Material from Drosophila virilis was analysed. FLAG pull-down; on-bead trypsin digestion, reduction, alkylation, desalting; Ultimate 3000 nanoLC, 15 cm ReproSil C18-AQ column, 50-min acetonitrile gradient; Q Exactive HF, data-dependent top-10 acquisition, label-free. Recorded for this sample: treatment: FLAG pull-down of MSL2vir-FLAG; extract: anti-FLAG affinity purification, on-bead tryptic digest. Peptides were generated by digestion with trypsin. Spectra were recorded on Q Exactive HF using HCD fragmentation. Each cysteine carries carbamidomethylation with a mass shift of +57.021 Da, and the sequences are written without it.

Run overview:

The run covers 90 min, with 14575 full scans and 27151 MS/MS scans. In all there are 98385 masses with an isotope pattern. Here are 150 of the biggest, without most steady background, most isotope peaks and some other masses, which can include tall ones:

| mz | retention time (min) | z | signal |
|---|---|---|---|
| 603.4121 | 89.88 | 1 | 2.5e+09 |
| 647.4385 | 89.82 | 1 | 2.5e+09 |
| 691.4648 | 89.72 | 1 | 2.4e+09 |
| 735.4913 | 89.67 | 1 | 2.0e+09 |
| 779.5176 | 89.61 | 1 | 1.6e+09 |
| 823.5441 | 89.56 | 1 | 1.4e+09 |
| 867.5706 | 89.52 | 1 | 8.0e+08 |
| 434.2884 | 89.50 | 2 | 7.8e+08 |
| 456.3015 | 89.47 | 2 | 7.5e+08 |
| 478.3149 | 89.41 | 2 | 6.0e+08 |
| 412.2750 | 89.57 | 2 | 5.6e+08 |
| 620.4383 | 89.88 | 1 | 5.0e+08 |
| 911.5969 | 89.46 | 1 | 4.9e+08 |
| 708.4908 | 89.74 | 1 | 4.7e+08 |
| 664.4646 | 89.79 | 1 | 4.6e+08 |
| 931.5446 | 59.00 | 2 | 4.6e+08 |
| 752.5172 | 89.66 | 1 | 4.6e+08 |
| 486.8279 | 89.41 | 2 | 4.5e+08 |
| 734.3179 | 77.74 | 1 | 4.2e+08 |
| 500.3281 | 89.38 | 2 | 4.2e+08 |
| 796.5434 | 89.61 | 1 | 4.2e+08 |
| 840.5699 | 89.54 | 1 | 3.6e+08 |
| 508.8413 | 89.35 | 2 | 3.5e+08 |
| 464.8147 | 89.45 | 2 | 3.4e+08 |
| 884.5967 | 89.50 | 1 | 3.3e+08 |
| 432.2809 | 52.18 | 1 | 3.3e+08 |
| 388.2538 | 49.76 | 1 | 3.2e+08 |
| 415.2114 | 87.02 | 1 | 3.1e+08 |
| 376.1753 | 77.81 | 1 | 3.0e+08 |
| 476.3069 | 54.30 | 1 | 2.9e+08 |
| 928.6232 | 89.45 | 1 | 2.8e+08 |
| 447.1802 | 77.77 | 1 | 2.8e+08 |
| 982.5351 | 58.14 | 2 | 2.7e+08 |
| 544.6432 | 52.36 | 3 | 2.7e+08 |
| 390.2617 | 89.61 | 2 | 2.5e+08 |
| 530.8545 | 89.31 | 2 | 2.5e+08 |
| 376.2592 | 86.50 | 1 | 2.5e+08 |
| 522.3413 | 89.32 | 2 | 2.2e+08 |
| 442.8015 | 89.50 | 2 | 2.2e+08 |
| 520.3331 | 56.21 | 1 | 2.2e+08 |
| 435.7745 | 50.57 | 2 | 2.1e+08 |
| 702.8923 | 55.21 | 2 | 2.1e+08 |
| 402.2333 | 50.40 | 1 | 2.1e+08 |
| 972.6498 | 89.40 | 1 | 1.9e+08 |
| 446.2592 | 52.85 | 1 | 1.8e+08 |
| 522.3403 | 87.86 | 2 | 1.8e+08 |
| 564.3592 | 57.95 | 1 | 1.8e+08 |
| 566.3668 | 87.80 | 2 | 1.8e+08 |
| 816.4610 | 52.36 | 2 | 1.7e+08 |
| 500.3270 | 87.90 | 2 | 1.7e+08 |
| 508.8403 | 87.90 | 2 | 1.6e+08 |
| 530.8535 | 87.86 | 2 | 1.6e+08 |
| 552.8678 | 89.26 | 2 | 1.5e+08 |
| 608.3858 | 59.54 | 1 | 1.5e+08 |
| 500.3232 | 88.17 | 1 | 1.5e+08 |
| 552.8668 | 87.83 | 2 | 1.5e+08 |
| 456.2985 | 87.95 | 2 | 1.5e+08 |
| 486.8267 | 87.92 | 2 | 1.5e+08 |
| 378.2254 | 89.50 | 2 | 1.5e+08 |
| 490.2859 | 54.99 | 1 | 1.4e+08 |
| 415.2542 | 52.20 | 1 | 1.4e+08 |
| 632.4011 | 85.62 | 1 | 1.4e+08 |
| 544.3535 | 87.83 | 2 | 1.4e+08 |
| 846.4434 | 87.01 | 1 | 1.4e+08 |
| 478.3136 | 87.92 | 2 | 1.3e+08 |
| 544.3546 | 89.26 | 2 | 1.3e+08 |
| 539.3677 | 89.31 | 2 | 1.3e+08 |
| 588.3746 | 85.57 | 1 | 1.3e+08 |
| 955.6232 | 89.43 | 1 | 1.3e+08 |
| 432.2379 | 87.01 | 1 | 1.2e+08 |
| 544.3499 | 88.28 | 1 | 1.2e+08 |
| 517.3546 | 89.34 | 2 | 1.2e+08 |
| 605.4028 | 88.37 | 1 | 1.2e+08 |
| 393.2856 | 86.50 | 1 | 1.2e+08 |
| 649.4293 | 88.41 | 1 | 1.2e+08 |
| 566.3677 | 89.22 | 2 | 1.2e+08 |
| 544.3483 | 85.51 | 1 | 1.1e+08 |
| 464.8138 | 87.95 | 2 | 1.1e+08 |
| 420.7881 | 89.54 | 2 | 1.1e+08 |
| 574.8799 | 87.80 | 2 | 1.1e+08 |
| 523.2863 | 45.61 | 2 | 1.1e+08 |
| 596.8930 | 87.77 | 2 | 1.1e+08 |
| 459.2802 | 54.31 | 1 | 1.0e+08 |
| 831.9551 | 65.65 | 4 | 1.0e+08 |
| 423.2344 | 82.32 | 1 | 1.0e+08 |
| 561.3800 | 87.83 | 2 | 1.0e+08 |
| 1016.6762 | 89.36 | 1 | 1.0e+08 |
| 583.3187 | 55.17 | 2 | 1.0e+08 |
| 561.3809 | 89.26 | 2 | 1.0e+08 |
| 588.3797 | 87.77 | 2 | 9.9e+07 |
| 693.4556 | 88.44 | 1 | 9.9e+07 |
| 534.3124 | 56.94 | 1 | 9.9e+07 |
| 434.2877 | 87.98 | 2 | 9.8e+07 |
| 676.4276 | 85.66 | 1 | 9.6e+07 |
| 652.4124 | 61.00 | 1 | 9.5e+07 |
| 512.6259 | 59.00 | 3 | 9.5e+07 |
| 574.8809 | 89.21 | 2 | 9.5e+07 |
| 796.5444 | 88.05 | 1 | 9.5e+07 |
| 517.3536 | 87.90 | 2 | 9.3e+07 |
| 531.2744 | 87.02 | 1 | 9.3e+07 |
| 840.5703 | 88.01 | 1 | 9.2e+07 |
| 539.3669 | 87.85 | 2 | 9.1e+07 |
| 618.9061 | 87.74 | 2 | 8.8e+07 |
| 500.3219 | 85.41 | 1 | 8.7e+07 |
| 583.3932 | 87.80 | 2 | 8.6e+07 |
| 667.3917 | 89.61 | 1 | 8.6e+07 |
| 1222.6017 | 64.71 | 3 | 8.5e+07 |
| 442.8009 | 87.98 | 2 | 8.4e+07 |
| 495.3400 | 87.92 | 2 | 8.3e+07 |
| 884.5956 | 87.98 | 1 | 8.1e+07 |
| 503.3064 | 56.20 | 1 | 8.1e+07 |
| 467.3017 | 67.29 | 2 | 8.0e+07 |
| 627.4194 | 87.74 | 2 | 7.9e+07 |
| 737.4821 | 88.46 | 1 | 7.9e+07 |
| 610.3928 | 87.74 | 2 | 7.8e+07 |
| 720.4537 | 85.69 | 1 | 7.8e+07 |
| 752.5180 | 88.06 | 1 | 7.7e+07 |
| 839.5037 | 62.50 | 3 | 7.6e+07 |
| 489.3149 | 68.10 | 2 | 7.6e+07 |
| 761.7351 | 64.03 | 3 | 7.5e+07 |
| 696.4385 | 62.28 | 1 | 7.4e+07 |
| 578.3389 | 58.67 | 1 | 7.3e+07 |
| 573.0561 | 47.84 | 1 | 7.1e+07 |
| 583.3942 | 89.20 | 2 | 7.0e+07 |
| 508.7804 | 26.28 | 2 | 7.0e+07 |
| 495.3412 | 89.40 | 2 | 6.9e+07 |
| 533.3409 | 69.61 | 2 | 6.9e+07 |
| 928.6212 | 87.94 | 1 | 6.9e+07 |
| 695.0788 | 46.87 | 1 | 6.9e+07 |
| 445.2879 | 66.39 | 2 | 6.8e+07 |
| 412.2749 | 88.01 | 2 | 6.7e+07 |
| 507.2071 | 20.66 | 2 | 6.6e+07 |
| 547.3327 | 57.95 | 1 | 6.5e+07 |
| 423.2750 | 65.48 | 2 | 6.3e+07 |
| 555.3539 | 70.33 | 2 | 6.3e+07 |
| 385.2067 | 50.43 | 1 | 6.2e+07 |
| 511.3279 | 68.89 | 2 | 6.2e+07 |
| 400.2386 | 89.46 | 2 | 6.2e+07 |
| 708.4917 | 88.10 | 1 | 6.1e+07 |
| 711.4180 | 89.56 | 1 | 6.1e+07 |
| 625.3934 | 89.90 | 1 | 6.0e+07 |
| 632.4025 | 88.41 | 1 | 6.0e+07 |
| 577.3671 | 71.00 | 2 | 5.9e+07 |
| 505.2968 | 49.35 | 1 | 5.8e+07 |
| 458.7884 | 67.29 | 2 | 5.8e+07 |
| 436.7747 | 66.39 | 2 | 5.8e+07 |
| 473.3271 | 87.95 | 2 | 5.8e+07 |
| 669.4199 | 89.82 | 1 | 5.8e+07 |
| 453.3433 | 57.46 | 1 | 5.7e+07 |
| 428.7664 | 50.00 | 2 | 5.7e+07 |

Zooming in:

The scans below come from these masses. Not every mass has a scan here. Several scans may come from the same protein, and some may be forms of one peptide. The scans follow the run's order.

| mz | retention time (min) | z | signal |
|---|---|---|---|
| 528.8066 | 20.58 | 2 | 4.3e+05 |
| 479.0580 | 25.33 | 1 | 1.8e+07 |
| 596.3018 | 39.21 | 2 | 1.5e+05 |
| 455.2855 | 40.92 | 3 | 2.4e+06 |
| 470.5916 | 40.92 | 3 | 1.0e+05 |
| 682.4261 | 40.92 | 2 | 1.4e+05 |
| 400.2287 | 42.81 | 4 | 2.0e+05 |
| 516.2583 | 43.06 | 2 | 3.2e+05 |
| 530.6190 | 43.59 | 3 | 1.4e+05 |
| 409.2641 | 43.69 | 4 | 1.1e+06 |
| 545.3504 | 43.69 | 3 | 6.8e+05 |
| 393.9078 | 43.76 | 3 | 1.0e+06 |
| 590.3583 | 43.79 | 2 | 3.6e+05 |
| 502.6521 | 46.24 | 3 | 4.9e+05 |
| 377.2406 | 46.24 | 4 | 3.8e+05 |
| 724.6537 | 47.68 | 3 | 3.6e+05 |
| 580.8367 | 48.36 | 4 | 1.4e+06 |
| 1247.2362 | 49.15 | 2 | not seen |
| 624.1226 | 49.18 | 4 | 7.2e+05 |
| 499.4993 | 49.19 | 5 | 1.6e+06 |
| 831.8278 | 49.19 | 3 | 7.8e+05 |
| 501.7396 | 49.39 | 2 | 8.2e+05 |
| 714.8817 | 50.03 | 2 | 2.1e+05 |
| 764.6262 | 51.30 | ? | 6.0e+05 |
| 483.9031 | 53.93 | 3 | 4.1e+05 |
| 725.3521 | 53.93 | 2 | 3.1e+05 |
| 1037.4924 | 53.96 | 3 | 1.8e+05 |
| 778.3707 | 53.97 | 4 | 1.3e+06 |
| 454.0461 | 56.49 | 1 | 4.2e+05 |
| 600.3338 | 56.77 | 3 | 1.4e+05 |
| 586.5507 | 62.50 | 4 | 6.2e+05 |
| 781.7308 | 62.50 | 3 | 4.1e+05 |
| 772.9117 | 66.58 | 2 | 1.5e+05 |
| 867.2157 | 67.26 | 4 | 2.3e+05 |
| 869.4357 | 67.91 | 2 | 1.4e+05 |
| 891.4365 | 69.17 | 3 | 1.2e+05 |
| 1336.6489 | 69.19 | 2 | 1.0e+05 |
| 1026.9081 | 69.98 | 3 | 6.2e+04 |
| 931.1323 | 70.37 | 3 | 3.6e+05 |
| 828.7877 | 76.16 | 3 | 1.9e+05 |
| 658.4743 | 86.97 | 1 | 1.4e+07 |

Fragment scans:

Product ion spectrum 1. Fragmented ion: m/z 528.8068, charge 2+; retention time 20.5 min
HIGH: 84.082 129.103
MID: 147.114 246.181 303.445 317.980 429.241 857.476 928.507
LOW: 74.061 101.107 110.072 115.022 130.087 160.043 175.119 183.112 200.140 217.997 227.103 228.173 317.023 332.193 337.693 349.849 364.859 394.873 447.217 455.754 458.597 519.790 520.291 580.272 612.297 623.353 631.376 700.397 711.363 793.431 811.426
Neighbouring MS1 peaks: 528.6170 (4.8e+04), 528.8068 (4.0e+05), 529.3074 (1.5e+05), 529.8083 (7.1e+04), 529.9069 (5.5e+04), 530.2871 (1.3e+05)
Fragment ions: y1 +K 147.114 | y2 +V 246.181 | y6 631.376 | y8 +PE 857.476 | y8²⁺ 429.241 | y9 +A 928.507 | b2 +KA 200.140 | b8 811.426 | b9²⁺ +V 455.754 | y1-H2O 129.103 | y1-NH3 130.087 | y2-H2O 228.173 | b2-NH3 183.112 | b8-H2O 793.431 | a1 101.107 | precursor-NH3²⁺ 520.291 | internal-PEAAKD 612.297 | K-NH3 immonium 84.082
Putative peptide: KAPEAAKDVK
Match confidence: 0.99
From: Large ribosomal subunit protein eL22 (Dvir\GJ14723, B4MER5)

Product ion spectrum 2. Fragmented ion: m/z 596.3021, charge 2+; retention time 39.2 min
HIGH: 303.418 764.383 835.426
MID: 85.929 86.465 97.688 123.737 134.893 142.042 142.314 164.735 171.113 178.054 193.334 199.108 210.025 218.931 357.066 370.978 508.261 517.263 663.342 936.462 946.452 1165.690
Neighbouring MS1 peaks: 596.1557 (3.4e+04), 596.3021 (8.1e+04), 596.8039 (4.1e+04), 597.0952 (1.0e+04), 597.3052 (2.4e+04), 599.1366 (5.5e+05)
Fragment ions: y7 663.342 | y8 +T 764.383 | y9 +A 835.426 | y10 +T 936.462 | y11²⁺ +P 517.263 | y11-H2O²⁺ 508.261
Putative peptide: GTPTATASAASTR
Match confidence: 0.90
From: East (Dvir\GJ14873, B4MES4)

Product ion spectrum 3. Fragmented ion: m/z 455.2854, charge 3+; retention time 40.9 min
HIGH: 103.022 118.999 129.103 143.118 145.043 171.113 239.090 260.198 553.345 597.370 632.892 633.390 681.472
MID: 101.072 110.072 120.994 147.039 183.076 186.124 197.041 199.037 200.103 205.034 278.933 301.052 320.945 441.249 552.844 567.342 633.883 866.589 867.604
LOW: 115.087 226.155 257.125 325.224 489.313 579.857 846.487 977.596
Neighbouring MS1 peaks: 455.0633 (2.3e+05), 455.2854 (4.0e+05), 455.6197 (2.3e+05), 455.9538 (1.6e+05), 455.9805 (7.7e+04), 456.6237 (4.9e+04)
Fragment ions: y2 +KL 260.198 | y6 681.472 | y8 +GK 866.589 | y11²⁺ +AQQ 597.370 | y12²⁺ +A 632.892 | b2 +VA 171.113 | y9-NH3²⁺ 489.313 | y10-NH3²⁺ 553.345 | a2 143.118 | internal-KPV 325.224 | Q immonium 101.072 | y12²⁺+i 633.390
Putative peptide: VAAQQGKPKPVKL
Match confidence: 0.90
From: 60S ribosomal protein L29 (Dvir\GJ19967, B4LMF9)

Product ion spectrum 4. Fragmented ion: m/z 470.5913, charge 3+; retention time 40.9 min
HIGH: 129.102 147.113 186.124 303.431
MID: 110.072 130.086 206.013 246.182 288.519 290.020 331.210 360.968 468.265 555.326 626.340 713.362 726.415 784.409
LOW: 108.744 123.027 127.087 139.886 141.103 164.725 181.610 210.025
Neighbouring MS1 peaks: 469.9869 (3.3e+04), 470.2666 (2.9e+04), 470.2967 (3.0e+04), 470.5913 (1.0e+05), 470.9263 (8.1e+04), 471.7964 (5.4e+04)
Fragment ions: y3 +GVR 331.210 | y4 +H 468.265 | y6 +SA 626.340 | y7 +S 713.362 | y8 +A 784.409 | b2 +KG 186.124 | b7 555.326 | H immonium 110.072
Putative peptide: KGGIAGAAASSAHGVR
Match confidence: 0.90
From: East (Dvir\GJ14873, B4MES4)

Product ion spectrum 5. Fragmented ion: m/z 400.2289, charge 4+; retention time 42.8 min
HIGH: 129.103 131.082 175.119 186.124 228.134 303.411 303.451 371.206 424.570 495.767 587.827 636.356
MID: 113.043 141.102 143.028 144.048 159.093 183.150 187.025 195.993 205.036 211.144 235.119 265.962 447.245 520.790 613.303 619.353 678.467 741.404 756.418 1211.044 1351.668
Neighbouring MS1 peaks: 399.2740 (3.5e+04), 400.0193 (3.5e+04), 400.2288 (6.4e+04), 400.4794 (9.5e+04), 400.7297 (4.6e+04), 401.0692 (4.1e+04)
Fragment ions: y1 +R 175.119 | y5 619.353 | y6 +H 756.418 | y7²⁺ +H 447.245 | y8²⁺ +P 495.767 | y10²⁺ +LA 587.827 | y11²⁺ +P 636.356 | y11³⁺ 424.570 | b2 +IN 228.134
Putative peptide: INVPLAPHHSKTQR
Match confidence: 0.99
From: Uncharacterized protein (Dvir\GJ22441, B4LNI0)

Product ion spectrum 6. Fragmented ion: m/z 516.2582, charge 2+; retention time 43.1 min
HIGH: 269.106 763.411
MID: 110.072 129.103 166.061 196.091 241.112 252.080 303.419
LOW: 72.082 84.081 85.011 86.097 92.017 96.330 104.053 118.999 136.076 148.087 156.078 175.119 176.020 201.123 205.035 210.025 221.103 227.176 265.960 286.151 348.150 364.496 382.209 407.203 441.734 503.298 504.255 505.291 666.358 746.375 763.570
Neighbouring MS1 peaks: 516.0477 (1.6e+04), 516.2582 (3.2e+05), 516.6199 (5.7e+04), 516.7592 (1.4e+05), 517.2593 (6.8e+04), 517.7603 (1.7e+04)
Fragment ions: y1 +R 175.119 | y4 +SIQ 503.298 | y5 +Y 666.358 | y6 +P 763.411 | y6²⁺ 382.209 | b2 +MH 269.106 | y2-NH3 286.151 | y7-H2O²⁺ 441.734 | b3-H2O 348.150 | a2 241.112 | internal-SI 201.123 | L/I immonium 86.097 | M immonium 104.053 | H immonium 110.072 | Y immonium 136.076
Putative peptide: MHPYSIQR
Match confidence: 0.95
From: Uncharacterized protein, isoform D (Dvir\GJ24242, A0A0Q9WN71)

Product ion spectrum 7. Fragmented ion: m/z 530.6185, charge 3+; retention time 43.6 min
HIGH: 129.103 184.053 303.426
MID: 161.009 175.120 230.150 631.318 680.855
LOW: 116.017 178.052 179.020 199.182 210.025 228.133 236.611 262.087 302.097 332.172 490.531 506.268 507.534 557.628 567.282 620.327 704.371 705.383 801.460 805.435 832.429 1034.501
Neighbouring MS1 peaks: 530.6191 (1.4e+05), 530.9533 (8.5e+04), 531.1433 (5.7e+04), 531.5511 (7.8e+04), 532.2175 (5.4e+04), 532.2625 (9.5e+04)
Fragment ions: y1 +R 175.120 | y4 +SLM 506.268 | y5 +N 620.327 | y7 +GK 805.435 | y9 +ND 1034.501 | y10²⁺ +V 567.282 | y12²⁺ +GA 631.318 | y13²⁺ +V 680.855 | b2 +TK 230.150 | internal-VGA 228.133
Putative peptide: TKVGAVNDGKNSLMR
Match confidence: 0.99
From: Phosphatidylinositol-3-phosphatase SAC1 (Dvir\GJ12137, B4LG85)

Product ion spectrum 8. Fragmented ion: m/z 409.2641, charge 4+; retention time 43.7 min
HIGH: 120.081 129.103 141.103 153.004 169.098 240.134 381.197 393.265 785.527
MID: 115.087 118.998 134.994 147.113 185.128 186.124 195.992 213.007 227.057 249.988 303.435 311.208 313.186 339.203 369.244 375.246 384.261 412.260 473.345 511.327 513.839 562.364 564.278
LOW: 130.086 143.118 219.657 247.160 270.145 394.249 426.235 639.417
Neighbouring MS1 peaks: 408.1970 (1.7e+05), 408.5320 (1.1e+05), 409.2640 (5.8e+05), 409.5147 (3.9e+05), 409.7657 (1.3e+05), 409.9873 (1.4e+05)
Fragment ions: y1 +K 147.113 | y4 +VVK 473.345 | y7 +PSK 785.527 | y7²⁺ 393.265 | y10²⁺ +AAV 513.839 | y11²⁺ +P 562.364 | y11³⁺ 375.246 | b5 511.327 | y1-H2O 129.103 | y1-NH3 130.086 | y7-H2O²⁺ 384.261 | b5-H2O²⁺ 247.160 | internal-PAA 240.134 | internal-PAT 270.145 | internal-PSK 313.186 | internal-PAAV 339.203 | internal-VPSK 412.260 | internal-PSKVVK 639.417
Putative peptide: LKPATPAAVPSKVVKK
Match confidence: 0.90
From: Large ribosomal subunit protein eL22 (Dvir\GJ14723, B4MER5)

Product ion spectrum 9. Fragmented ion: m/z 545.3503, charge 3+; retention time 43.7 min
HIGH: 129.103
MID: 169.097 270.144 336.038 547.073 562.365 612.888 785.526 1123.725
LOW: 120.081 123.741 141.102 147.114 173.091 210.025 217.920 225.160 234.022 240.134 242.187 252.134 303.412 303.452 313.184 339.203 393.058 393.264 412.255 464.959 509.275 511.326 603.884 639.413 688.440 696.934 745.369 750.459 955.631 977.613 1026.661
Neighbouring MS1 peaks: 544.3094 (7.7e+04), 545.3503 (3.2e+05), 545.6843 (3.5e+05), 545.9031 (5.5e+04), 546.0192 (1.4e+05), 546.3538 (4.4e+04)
The same neutral mass as scan 8, in a different charge state and at about the same time. Recurring here: scan 8's b5, y1, y7, y7²⁺ and y11²⁺.
Fragment ions: y1 +K 147.114 | y7 785.526 | y7²⁺ 393.264 | y9 +AV 955.631 | y10 +A 1026.661 | y11 +P 1123.725 | y11²⁺ 562.365 | y12²⁺ +T 612.888 | y14²⁺ +PA 696.934 | y14³⁺ 464.959 | b2 +LK 242.187 | b5 +PAT 511.326 | b8 +PAA 750.459 | y1-H2O 129.103 | y12-H2O²⁺ 603.884 | b2-NH3 225.160 | internal-PAA 240.134 | internal-PAT-H2O 252.134 | internal-PAT 270.144 | internal-PAAV 339.203 | internal-VPSK 412.255 | internal-PATPAA 509.275
Putative peptide: LKPATPAAVPSKVVKK
Match confidence: 0.99
From: Large ribosomal subunit protein eL22 (Dvir\GJ14723, B4MER5)

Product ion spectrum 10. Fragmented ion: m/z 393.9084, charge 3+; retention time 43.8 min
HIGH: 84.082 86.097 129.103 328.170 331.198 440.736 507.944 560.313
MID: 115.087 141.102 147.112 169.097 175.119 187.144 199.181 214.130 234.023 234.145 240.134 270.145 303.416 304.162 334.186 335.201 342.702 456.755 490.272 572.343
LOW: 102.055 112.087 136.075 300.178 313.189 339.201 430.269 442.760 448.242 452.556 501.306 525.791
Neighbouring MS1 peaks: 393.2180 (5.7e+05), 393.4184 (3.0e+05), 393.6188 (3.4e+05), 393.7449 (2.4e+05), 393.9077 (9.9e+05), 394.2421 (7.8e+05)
Against scan 8, this peptide measures about 454.32 Da lighter. Shared peaks include that scan's y1. Moved by the same mass, divided by the ion's charge: that scan's y7 to 331.198 (y3 here), y11²⁺ to 335.201 (y7²⁺ here).
Fragment ions: y1 +K 147.112 | y2 +S 234.145 | y3 +P 331.198 | y4 +V 430.269 | y5 +A 501.306 | y6 +A 572.343 | y7²⁺ +P 335.201 | y1-H2O 129.103 | y3-H2O 313.189 | internal-PAA 240.134 | internal-PAT 270.145 | internal-PAAV 339.201 | K-NH3 immonium 84.082 | L/I immonium 86.097
Putative peptide: LKPATPAAVPSK
Match confidence: 0.99
From: Large ribosomal subunit protein eL22 (Dvir\GJ14723, B4MER5)

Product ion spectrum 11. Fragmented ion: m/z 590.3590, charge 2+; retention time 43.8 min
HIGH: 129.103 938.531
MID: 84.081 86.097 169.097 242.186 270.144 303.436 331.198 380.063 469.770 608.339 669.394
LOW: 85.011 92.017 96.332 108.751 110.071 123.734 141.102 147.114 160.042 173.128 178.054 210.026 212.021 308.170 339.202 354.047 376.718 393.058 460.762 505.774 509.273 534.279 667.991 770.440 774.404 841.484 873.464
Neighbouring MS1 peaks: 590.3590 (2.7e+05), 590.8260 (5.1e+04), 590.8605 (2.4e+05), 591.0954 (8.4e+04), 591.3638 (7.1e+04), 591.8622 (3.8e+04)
Compared with scan 9, the neutral mass is about 454.33 Da lighter. Shared peaks include that scan's b2 and y1. Moved by the same mass, divided by the ion's charge: scan 9's y7 to 331.198 (y3 here), y11 to 669.394 (y7 here), y14²⁺ to 469.770 (y10²⁺ here).
Fragment ions: y1 +K 147.114 | y3 +PS 331.198 | y7 669.394 | y8 +T 770.440 | y9 +A 841.484 | y10 +P 938.531 | y10²⁺ 469.770 | b2 +LK 242.186 | y1-H2O 129.103 | y8-H2O²⁺ 376.718 | y10-H2O²⁺ 460.762 | internal-PAT 270.144 | internal-PAAV 339.202 | internal-PATPAA 509.273 | K-NH3 immonium 84.081 | L/I immonium 86.097
Putative peptide: LKPATPAAVPSK
Match confidence: 0.99
From: Large ribosomal subunit protein eL22 (Dvir\GJ14723, B4MER5)

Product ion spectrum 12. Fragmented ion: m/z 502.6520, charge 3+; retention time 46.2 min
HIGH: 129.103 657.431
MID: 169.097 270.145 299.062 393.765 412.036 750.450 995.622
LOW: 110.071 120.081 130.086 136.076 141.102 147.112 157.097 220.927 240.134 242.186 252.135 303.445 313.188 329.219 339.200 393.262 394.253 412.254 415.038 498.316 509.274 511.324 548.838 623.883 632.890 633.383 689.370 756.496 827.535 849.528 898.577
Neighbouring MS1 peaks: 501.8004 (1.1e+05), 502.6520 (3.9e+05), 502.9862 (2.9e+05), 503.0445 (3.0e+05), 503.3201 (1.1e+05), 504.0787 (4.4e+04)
Compared with scan 8, this peptide measures about 128.09 Da lighter. The peaks in common include that scan's b5 and y1. Moved by the same mass, divided by the ion's charge: that scan's y7 to 657.431 (y6 here), y7²⁺ to 329.219 (y6²⁺ here), y11²⁺ to 498.316 (y10²⁺ here).
Fragment ions: y1 +K 147.112 | y6 657.431 | y6²⁺ 329.219 | y7 +V 756.496 | y8 +A 827.535 | y9 +A 898.577 | y10 +P 995.622 | y10²⁺ 498.316 | y11²⁺ +T 548.838 | y13²⁺ +PA 632.890 | b2 +LK 242.186 | b5 +PAT 511.324 | b8 +PAA 750.450 | b9 +V 849.528 | y1-H2O 129.103 | y1-NH3 130.086 | y13-H2O²⁺ 623.883 | internal-PAA 240.134 | internal-PAT-H2O 252.135 | internal-PAT 270.145 | internal-PSK 313.188 | internal-PAAV 339.200 | internal-VPSK 412.254 | internal-PATPAA 509.274
Putative peptide: LKPATPAAVPSKVVK
Match confidence: 0.99
From: Large ribosomal subunit protein eL22 (Dvir\GJ14723, B4MER5)

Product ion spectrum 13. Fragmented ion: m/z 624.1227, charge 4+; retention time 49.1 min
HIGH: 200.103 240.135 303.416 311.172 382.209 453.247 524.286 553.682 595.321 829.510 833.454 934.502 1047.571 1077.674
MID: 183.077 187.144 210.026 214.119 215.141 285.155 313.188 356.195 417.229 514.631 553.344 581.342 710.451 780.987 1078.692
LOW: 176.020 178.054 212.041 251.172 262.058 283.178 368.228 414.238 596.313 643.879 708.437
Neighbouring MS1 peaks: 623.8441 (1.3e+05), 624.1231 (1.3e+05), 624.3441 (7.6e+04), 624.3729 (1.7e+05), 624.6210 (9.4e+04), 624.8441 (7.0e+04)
Fragment ions: y7 710.451 | y11 1077.674 | y17²⁺ 780.987 | y18²⁺ +P 829.510 | y18³⁺ 553.344 | b3 +APA 240.135 | b4 +A 311.172 | b5 +A 382.209 | b6 +A 453.247 | b7 +A 524.286 | b8 +A 595.321 | a4 283.178 | internal-AAA 214.119 | internal-AAAA 285.155 | internal-AAAV 313.188 | internal-AAKP 368.228
Putative peptide: APAAAAAAAAVPAAAAAKPAAKPAVAKPK
Match confidence: 0.90
From: Large ribosomal subunit protein eL22 (Dvir\GJ14723, B4MER5)

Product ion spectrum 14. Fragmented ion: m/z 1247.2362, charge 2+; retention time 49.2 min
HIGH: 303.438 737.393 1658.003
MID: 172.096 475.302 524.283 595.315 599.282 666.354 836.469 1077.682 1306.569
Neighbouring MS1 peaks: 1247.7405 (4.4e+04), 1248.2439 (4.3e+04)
Same neutral mass as scan 13, at another charge and at about the same time. The peaks in common include that scan's b7, b8 and y11.
Fragment ions: y11 1077.682 | y18 1658.003 | b7 524.283 | b8 +A 595.315 | b9 +A 666.354 | b10 +A 737.393 | b11 +V 836.469
Putative peptide: APAAAAAAAAVPAAAAAKPAAKPAVAKPK
Match confidence: 0.60
Other possibilities: none of these - 0.40
From: Large ribosomal subunit protein eL22 (Dvir\GJ14723, B4MER5), if the peptide is right

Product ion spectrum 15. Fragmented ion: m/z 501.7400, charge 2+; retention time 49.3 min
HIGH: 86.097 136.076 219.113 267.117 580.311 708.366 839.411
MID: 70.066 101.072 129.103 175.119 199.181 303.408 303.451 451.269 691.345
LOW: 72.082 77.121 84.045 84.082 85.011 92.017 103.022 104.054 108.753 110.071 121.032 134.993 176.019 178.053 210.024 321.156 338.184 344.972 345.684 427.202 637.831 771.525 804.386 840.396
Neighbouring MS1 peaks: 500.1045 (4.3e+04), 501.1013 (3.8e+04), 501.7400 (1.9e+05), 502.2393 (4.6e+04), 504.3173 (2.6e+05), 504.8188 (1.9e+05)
Fragment ions: y1 +R 175.119 | y2 +Y 338.184 | y3 +L 451.269 | y4 +E 580.311 | y5 +Q 708.366 | y6 +M 839.411 | y2-NH3 321.156 | y5-NH3 691.345 | y5-H2O²⁺ 345.684 | a2 267.117 | E-H2O immonium 84.045 | L/I immonium 86.097 | Q immonium 101.072 | M immonium 104.054 | Y immonium 136.076
Putative peptide: YMQELYR
Match confidence: 0.99
From: Ribosomal protein L15 (Rpl15, Q0ZIV1)

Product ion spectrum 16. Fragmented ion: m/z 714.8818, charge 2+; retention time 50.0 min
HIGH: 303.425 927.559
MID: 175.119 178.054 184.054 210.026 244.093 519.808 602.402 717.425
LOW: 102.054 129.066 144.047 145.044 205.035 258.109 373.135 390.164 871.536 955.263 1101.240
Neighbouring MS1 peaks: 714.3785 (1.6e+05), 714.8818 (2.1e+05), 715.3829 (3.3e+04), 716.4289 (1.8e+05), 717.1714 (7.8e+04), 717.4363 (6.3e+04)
Fragment ions: y1 +R 175.119 | y5 602.402 | y6 +D 717.425 | y8 +PL 927.559 | b2 +AG 129.066 | b3 +E 258.109 | b4 +D 373.135 | y9-NH3²⁺ 519.808 | internal-DQ 244.093 | E immonium 102.054
Putative peptide: AGEDQPLDLSVKR with an M+1 precursor
Match confidence: 0.99
From: Uncharacterized protein, isoform D (Dvir\GJ24242, A0A0Q9WN71)

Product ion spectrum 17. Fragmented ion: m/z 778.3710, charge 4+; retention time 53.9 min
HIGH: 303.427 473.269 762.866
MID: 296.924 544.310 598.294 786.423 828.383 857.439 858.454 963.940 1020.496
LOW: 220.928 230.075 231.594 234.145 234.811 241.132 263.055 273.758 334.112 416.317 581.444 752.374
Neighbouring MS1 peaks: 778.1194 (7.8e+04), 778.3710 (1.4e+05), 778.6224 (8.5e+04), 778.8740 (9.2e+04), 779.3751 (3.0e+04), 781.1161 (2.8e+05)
Fragment ions: y2 +SK 234.145 | y5 +PAA 473.269 | y6 +A 544.310 | y8 +NQ 786.423 | y9 +A 857.439 | y10 +Y 1020.496 | b5 598.294 | b13²⁺ 762.866 | b14²⁺ +M 828.383 | b17²⁺ +AEA 963.940 | b2-NH3 241.132
Putative peptide: TRPDQPKDITDQEMAEAYYANQAPAASK with an M+1 precursor
Match confidence: 0.90
From: M-phase phosphoprotein 6 (Dvir\GJ16137, B4MDN7)

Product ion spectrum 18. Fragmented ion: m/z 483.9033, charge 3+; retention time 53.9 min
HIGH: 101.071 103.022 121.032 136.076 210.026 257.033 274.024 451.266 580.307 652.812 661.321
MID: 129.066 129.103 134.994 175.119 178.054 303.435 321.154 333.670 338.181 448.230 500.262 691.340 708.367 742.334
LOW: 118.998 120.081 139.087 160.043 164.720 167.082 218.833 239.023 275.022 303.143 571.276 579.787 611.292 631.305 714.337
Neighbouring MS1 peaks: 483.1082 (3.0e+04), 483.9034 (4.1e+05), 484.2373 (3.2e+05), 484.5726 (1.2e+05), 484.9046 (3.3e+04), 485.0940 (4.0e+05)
Compared with scan 15, the neutral mass is about 447.22 Da heavier. Shared peaks include that scan's y1, y2, y3, y4 and y5.
Fragment ions: y1 +R 175.119 | y2 +Y 338.181 | y3 +L 451.266 | y4 +E 580.307 | y5 +Q 708.367 | y8²⁺ +RYM 579.787 | y9²⁺ +Y 661.321 | b2 +GA 129.066 | b4 +YR 448.230 | b5 +Y 611.292 | b6 +M 742.334 | y2-NH3 321.154 | y5-NH3 691.340 | y8-NH3²⁺ 571.276 | y9-NH3²⁺ 652.812 | a2 101.071 | a6 714.337 | Y immonium 136.076
Putative peptide: GAYRYMQELYR
Match confidence: 0.99
From: Ribosomal protein L15 (Rpl15, Q0ZIV1)

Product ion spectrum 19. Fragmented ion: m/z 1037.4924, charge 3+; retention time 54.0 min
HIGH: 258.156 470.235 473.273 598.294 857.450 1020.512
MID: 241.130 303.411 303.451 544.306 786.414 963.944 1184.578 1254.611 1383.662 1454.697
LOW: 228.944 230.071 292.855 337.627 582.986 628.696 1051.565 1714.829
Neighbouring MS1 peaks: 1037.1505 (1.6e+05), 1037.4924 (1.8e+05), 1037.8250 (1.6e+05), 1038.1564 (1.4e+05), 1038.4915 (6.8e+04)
Fragment ions: y5 473.273 | y6 +A 544.306 | y8 +NQ 786.414 | y9 +A 857.450 | y10 +Y 1020.512 | y12 +AY 1254.611 | y13 +E 1383.662 | y14 +A 1454.697 | b2 +TR 258.156 | b4 +PD 470.235 | b5 +Q 598.294 | b9 1051.565 | b17²⁺ 963.944 | b2-NH3 241.130
Putative peptide: TRPDQPKDITDQEMAEAYYANQAPAASK with an M+1 precursor
Match confidence: 0.90
From: M-phase phosphoprotein 6 (Dvir\GJ16137, B4MDN7)

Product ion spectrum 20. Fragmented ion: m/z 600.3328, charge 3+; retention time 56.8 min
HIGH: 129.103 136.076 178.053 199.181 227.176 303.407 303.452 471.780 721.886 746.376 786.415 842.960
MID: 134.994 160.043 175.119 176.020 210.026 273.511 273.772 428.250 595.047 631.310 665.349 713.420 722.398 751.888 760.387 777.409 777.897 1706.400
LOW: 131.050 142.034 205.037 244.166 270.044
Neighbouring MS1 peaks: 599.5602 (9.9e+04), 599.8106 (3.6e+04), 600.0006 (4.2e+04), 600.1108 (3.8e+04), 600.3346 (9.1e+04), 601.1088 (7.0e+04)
Fragment ions: y1 +R 175.119 | y8²⁺ 471.780 | y12²⁺ 665.349 | y13²⁺ +L 721.886 | y14²⁺ +E 786.415 | y15²⁺ +L 842.960 | b2 +IL 227.176 | y14-H2O²⁺ 777.409 | y14-NH3²⁺ 777.897 | a2 199.181
Putative peptide: ILELNASDERGINVVR with an M+1 precursor
Match confidence: 0.90

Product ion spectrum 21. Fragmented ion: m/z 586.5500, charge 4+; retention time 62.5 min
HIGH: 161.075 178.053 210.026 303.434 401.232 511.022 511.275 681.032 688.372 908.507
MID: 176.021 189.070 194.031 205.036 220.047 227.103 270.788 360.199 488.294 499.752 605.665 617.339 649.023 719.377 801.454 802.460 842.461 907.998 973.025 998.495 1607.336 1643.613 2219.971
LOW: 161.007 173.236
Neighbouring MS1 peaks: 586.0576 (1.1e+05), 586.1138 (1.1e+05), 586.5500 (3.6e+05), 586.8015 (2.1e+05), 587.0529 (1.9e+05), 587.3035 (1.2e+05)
Fragment ions: y3 +QGR 360.199 | y4 +K 488.294 | y5 +E 617.339 | y6 +A 688.372 | y7 +L 801.454 | y7²⁺ 401.232 | y15²⁺ 907.998 | y15³⁺ 605.665 | y17³⁺ +PE 681.032 | y17⁴⁺ 511.022 | b2 +GM 189.070 | a2 161.075 | y17⁴⁺+i 511.275 | y15²⁺+i 908.507
Putative peptide: GMNPELERLMELELAEKQGR
Match confidence: 0.90
From: M-phase phosphoprotein 6 (Dvir\GJ16137, B4MDN7)

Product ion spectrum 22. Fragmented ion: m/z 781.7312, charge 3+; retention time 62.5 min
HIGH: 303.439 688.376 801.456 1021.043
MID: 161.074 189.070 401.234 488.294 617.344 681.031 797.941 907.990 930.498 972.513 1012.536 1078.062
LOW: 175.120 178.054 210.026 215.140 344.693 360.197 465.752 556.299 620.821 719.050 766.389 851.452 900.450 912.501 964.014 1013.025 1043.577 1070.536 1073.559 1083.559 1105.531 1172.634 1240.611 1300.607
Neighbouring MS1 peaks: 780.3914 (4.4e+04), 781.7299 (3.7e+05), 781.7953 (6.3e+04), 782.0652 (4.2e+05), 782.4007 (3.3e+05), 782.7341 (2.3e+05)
Same neutral mass as scan 21, at another charge and at about the same time. Recurring here: scan 21's y3, y4, y5, y6, y7, y7²⁺, y15²⁺ and y17³⁺.
Fragment ions: y1 +R 175.120 | y3 +QG 360.197 | y4 +K 488.294 | y5 +E 617.344 | y6 +A 688.376 | y6²⁺ 344.693 | y7 +L 801.456 | y7²⁺ 401.234 | y8 +E 930.498 | y8²⁺ 465.752 | y9 +L 1043.577 | y10 +E 1172.634 | y14²⁺ 851.452 | y15²⁺ +L 907.990 | y16²⁺ +E 972.513 | y17²⁺ +P 1021.043 | y17³⁺ 681.031 | y18²⁺ +N 1078.062 | b2 +GM 189.070 | b11 1300.607 | y8-H2O 912.501 | y16-NH3²⁺ 964.014 | y17-NH3²⁺ 1012.536 | a2 161.074
Putative peptide: GMNPELERLMELELAEKQGR
Match confidence: 0.99
From: M-phase phosphoprotein 6 (Dvir\GJ16137, B4MDN7)

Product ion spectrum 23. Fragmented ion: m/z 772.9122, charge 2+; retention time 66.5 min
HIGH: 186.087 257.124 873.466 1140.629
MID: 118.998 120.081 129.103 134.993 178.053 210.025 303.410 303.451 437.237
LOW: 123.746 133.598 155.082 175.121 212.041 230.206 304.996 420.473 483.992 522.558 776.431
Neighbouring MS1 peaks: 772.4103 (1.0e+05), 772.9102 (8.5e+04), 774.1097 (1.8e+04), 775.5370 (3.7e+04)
Fragment ions: y1 +R 175.121 | y7 873.466 | y7²⁺ 437.237 | y10 +PGL 1140.629 | b2 +GQ 186.087 | b3 +A 257.124 | internal-PG 155.082 | F immonium 120.081
Putative peptide: GQAFPGLPPYMLPR with an M+1 precursor
Match confidence: 0.85
Other possibilities: none of these - 0.15
From: Uncharacterized protein, isoform D (Dvir\GJ24242, A0A0Q9WN71)

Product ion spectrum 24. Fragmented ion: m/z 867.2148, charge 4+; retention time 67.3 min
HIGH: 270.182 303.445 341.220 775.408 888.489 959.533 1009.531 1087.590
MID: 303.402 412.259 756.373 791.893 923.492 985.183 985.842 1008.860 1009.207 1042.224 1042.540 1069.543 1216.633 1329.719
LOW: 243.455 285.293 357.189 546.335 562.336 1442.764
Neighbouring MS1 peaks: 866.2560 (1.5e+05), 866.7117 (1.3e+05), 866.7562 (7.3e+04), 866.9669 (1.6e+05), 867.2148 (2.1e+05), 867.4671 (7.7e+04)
Fragment ions: y5 546.335 | y8 +GGD 775.408 | y9 +I 888.489 | y10 +A 959.533 | y11 +Q 1087.590 | y12 +E 1216.633 | y13 +L 1329.719 | y30³⁺ 985.183 | y31³⁺ +A 1008.860 | b3 +AVV 270.182 | b4 +A 341.220
Putative peptide: AVVAVAGEGGAASNHKEALAFAILEQAIGGDAATKR with an M+2 precursor
Match confidence: 0.85
Other possibilities: none of these - 0.15
From: Uncharacterized protein (Dvir\GJ12803, B4LB41)

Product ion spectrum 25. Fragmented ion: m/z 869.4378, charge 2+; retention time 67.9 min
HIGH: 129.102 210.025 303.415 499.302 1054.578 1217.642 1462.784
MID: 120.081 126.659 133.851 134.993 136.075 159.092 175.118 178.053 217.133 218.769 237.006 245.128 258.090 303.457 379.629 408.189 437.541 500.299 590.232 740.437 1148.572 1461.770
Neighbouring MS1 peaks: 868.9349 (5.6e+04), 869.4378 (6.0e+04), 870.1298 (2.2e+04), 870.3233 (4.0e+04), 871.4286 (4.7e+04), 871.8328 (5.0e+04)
Fragment ions: y1 +R 175.118 | y4 +PNL 499.302 | y6 +QL 740.437 | y8 +WQ 1054.578 | y9 +Y 1217.642 | y11 +PF 1461.770 | b3-H2O 258.090 | internal-PF-CO 217.133 | internal-PF 245.128 | internal-PFY 408.189 | F immonium 120.081 | Y immonium 136.075 | W immonium 159.092 | y11+i 1462.784
Putative peptide: GSMPFYWQQLPNLR with an M+1 precursor
Match confidence: 0.90
From: Phosphatidylinositol-3-phosphatase SAC1 (Dvir\GJ12137, B4LG85)

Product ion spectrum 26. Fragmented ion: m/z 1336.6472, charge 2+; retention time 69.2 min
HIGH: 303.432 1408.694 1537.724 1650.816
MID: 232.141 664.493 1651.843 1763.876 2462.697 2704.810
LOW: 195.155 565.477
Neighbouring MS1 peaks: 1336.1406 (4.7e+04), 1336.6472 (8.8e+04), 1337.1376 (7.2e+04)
Fragment ions: y2 +GR 232.141 | y13 1408.694 | y14 +E 1537.724 | y15 +I 1650.816 | y16 +I 1763.876
Putative peptide: MLNSNSNFIIEPSYSICAGLIDGR with an M+1 precursor
Match confidence: 0.55
Other possibilities: none of these - 0.45
From: M-phase phosphoprotein 6 (Dvir\GJ16137, B4MDN7), if the peptide is right

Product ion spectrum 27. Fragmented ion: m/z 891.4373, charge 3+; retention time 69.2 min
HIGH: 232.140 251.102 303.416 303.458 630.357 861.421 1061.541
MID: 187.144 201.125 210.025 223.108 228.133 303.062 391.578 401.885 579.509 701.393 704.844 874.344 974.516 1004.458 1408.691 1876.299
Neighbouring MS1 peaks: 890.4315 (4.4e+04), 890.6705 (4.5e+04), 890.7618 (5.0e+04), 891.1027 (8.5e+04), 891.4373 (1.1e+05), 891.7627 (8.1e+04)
Fragment ions: y2 +GR 232.140 | y6 630.357 | y7 +A 701.393 | y8 +C 861.421 | y9 +I 974.516 | y10 +S 1061.541 | y13 +PSY 1408.691 | y13²⁺ 704.844 | b9-NH3 1004.458 | internal-SI 201.125 | internal-SY-CO 223.108 | internal-LN 228.133 | internal-SY 251.102
Putative peptide: MLNSNSNFIIEPSYSICAGLIDGR with an M+1 precursor
Match confidence: 0.85
Other possibilities: none of these - 0.15
From: M-phase phosphoprotein 6 (Dvir\GJ16137, B4MDN7)

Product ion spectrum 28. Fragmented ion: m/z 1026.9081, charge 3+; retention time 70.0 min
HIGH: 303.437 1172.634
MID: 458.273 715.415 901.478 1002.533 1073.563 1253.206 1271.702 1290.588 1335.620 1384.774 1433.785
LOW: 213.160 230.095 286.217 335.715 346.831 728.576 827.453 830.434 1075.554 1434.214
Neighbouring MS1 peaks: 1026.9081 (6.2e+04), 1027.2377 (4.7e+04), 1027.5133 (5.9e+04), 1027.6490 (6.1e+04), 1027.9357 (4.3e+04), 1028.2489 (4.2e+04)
Fragment ions: y4 458.273 | y7 +ASV 715.415 | y8 +D 830.434 | y9 +A 901.478 | y10 +T 1002.533 | y11 +A 1073.563 | y12 +V 1172.634 | y13 +V 1271.702 | y14 +L 1384.774 | y24²⁺ 1253.206 | b2 +LV 213.160 | b14-H2O 1433.785
Putative peptide: LVGDTSPINVNVLENKLVVATADASVPVSR with an M+1 precursor
Match confidence: 0.90
From: Uncharacterized protein (Dvir\GJ12803, B4LB41)

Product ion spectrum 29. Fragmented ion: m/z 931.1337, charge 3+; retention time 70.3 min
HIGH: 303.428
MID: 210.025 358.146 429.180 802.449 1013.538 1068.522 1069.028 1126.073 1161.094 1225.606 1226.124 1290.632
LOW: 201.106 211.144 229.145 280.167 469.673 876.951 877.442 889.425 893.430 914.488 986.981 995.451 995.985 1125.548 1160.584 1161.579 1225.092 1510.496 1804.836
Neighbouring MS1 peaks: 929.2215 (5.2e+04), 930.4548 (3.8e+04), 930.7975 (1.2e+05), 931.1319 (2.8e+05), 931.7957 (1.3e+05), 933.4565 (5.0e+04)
Fragment ions: y7 802.449 | y9 +PN 1013.538 | y19²⁺ 1068.522 | y21²⁺ +AL 1160.584 | y23²⁺ +ME 1290.632 | b2 +LP 211.144 | b16²⁺ 889.425 | internal-PME 358.146 | internal-PMEA 429.180 | y19²⁺+i 1069.028 | y21²⁺+i 1161.094
Putative peptide: LPMEALFQMRPGGDYAPNPLMNSIK with an M+1 precursor
Match confidence: 0.90
From: Uncharacterized protein, isoform D (Dvir\GJ24242, A0A0Q9WN71)

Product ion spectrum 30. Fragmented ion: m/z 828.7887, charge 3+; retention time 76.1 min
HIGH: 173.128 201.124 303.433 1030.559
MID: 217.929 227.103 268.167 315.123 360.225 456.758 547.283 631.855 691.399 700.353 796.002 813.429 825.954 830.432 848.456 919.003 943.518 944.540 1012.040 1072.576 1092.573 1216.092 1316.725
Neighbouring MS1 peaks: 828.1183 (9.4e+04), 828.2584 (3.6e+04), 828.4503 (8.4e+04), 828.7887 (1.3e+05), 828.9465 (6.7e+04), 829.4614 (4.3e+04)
Fragment ions: y4 360.225 | y8 830.432 | y9 +L 943.518 | y10 +S 1030.559 | b2 +TV 201.124 | b7 700.353 | b8 +L 813.429 | y19-NH3²⁺ 919.003 | y21-NH3²⁺ 1012.040 | a2 173.128
Putative peptide: TVLEADALVAAIDGISLDQVQAAAK with an M+2 precursor
Match confidence: 0.90
From: Uncharacterized protein (Dvir\GJ12803, B4LB41)

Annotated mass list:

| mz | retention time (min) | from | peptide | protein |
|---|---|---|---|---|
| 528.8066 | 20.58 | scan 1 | KAPEAAKDVK | Large ribosomal subunit protein eL22 (B4MER5) |
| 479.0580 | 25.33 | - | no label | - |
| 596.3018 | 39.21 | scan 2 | GTPTATASAASTR | East (B4MES4) |
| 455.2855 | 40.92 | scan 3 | VAAQQGKPKPVKL | 60S ribosomal protein L29 (B4LMF9) |
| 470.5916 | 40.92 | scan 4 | KGGIAGAAASSAHGVR | East (B4MES4) |
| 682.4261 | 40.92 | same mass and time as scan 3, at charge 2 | VAAQQGKPKPVKL | 60S ribosomal protein L29 (B4LMF9) |
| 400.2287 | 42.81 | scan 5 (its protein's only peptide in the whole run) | INVPLAPHHSKTQR | Uncharacterized protein (B4LNI0) (rests on one peptide) |
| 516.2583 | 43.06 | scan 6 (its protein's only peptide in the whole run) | MHPYSIQR | Uncharacterized protein, isoform D (A0A0Q9WN71) (rests on one peptide) |
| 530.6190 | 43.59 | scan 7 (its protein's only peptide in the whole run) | TKVGAVNDGKNSLMR | Phosphatidylinositol-3-phosphatase SAC1 (B4LG85) (rests on one peptide) |
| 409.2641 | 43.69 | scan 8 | LKPATPAAVPSKVVKK | Large ribosomal subunit protein eL22 (B4MER5) |
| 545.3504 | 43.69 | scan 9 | LKPATPAAVPSKVVKK | Large ribosomal subunit protein eL22 (B4MER5) |
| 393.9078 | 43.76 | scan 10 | LKPATPAAVPSK | Large ribosomal subunit protein eL22 (B4MER5) |
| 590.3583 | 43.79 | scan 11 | LKPATPAAVPSK | Large ribosomal subunit protein eL22 (B4MER5) |
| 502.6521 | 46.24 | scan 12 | LKPATPAAVPSKVVK | Large ribosomal subunit protein eL22 (B4MER5) |
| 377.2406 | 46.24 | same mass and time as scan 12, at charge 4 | LKPATPAAVPSKVVK | Large ribosomal subunit protein eL22 (B4MER5) |
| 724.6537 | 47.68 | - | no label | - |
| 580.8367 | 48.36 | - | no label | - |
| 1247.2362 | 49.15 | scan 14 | APAAAAAAAAVPAAAAAKPAAKPAVAKPK (uncertain) | Large ribosomal subunit protein eL22 (B4MER5), if the peptide is right |
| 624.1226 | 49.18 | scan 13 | APAAAAAAAAVPAAAAAKPAAKPAVAKPK | Large ribosomal subunit protein eL22 (B4MER5) |
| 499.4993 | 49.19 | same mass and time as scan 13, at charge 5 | APAAAAAAAAVPAAAAAKPAAKPAVAKPK | Large ribosomal subunit protein eL22 (B4MER5) |
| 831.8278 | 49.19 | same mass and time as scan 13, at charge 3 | APAAAAAAAAVPAAAAAKPAAKPAVAKPK | Large ribosomal subunit protein eL22 (B4MER5) |
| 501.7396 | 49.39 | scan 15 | YMQELYR | Rpl15 |
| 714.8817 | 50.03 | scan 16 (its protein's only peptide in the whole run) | AGEDQPLDLSVKR with an M+1 precursor | Uncharacterized protein, isoform D (A0A0Q9WN71) (rests on one peptide) |
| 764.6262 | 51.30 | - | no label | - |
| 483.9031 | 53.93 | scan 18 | GAYRYMQELYR | Rpl15 |
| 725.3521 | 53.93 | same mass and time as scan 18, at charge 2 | GAYRYMQELYR | Rpl15 |
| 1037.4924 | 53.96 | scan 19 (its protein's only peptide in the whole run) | TRPDQPKDITDQEMAEAYYANQAPAASK with an M+1 precursor | M-phase phosphoprotein 6 (B4MDN7) (rests on one peptide) |
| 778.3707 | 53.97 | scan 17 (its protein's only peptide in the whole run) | TRPDQPKDITDQEMAEAYYANQAPAASK with an M+1 precursor | M-phase phosphoprotein 6 (B4MDN7) (rests on one peptide) |
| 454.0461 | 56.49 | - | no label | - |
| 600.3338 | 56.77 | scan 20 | ILELNASDERGINVVR with an M+1 precursor | - |
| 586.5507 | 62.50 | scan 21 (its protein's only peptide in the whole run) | GMNPELERLMELELAEKQGR | M-phase phosphoprotein 6 (B4MDN7) (rests on one peptide) |
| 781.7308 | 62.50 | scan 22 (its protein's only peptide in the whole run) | GMNPELERLMELELAEKQGR | M-phase phosphoprotein 6 (B4MDN7) (rests on one peptide) |
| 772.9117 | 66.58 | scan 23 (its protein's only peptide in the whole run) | GQAFPGLPPYMLPR with an M+1 precursor | Uncharacterized protein, isoform D (A0A0Q9WN71) (rests on one peptide) |
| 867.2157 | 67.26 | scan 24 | AVVAVAGEGGAASNHKEALAFAILEQAIGGDAATKR with an M+2 precursor | Uncharacterized protein (B4LB41) |
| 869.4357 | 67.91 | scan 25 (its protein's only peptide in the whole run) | GSMPFYWQQLPNLR with an M+1 precursor | Phosphatidylinositol-3-phosphatase SAC1 (B4LG85) (rests on one peptide) |
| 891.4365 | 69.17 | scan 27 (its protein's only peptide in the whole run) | MLNSNSNFIIEPSYSICAGLIDGR with an M+1 precursor | M-phase phosphoprotein 6 (B4MDN7) (rests on one peptide) |
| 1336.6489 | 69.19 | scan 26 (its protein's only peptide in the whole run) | MLNSNSNFIIEPSYSICAGLIDGR with an M+1 precursor (uncertain) | M-phase phosphoprotein 6 (B4MDN7), if the peptide is right (rests on one peptide) |
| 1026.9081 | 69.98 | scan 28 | LVGDTSPINVNVLENKLVVATADASVPVSR with an M+1 precursor | Uncharacterized protein (B4LB41) |
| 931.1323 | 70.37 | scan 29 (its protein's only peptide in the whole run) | LPMEALFQMRPGGDYAPNPLMNSIK with an M+1 precursor | Uncharacterized protein, isoform D (A0A0Q9WN71) (rests on one peptide) |
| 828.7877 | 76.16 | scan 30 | TVLEADALVAAIDGISLDQVQAAAK with an M+2 precursor | Uncharacterized protein (B4LB41) |
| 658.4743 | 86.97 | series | likely an ethoxylated polymer, one of a series with steps of C2H4O | - |

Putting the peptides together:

- Scans 1, 8, 9, 10, 11, 12 and 13: 5 peptides of Large ribosomal subunit protein eL22 (Dvir\GJ14723, B4MER5). These scans cover residues 52-61 and 132-176 of its 299 residues. Scan 14 may belong here too.
- Scans 2 and 4: 2 peptides of East (Dvir\GJ14873, B4MES4). These scans cover residues 432-444 and 1089-1104 of its 2415 residues.
- Scans 6, 16, 23 and 29: 4 peptides of Uncharacterized protein, isoform D (Dvir\GJ24242, A0A0Q9WN71). These scans cover residues 534-541, 821-833 and 926-964 of its 1113 residues.
- Scans 7 and 25: 2 peptides of Phosphatidylinositol-3-phosphatase SAC1 (Dvir\GJ12137, B4LG85). These scans cover residues 253-266 and 462-476 of its 588 residues.
- Scans 15 and 18: 2 peptides of Ribosomal protein L15 (Rpl15, Q0ZIV1). These scans cover residues 2-12 of its 204 residues.
- Scans 17, 19, 21, 22 and 27: 3 peptides of M-phase phosphoprotein 6 (Dvir\GJ16137, B4MDN7). These scans cover residues 47-70 and 75-122 of its 164 residues. Scan 26 may belong here too.
- Scans 24, 28 and 30: 3 peptides of Uncharacterized protein (Dvir\GJ12803, B4LB41). These scans cover residues 25-54, 257-292 and 392-416 of its 441 residues.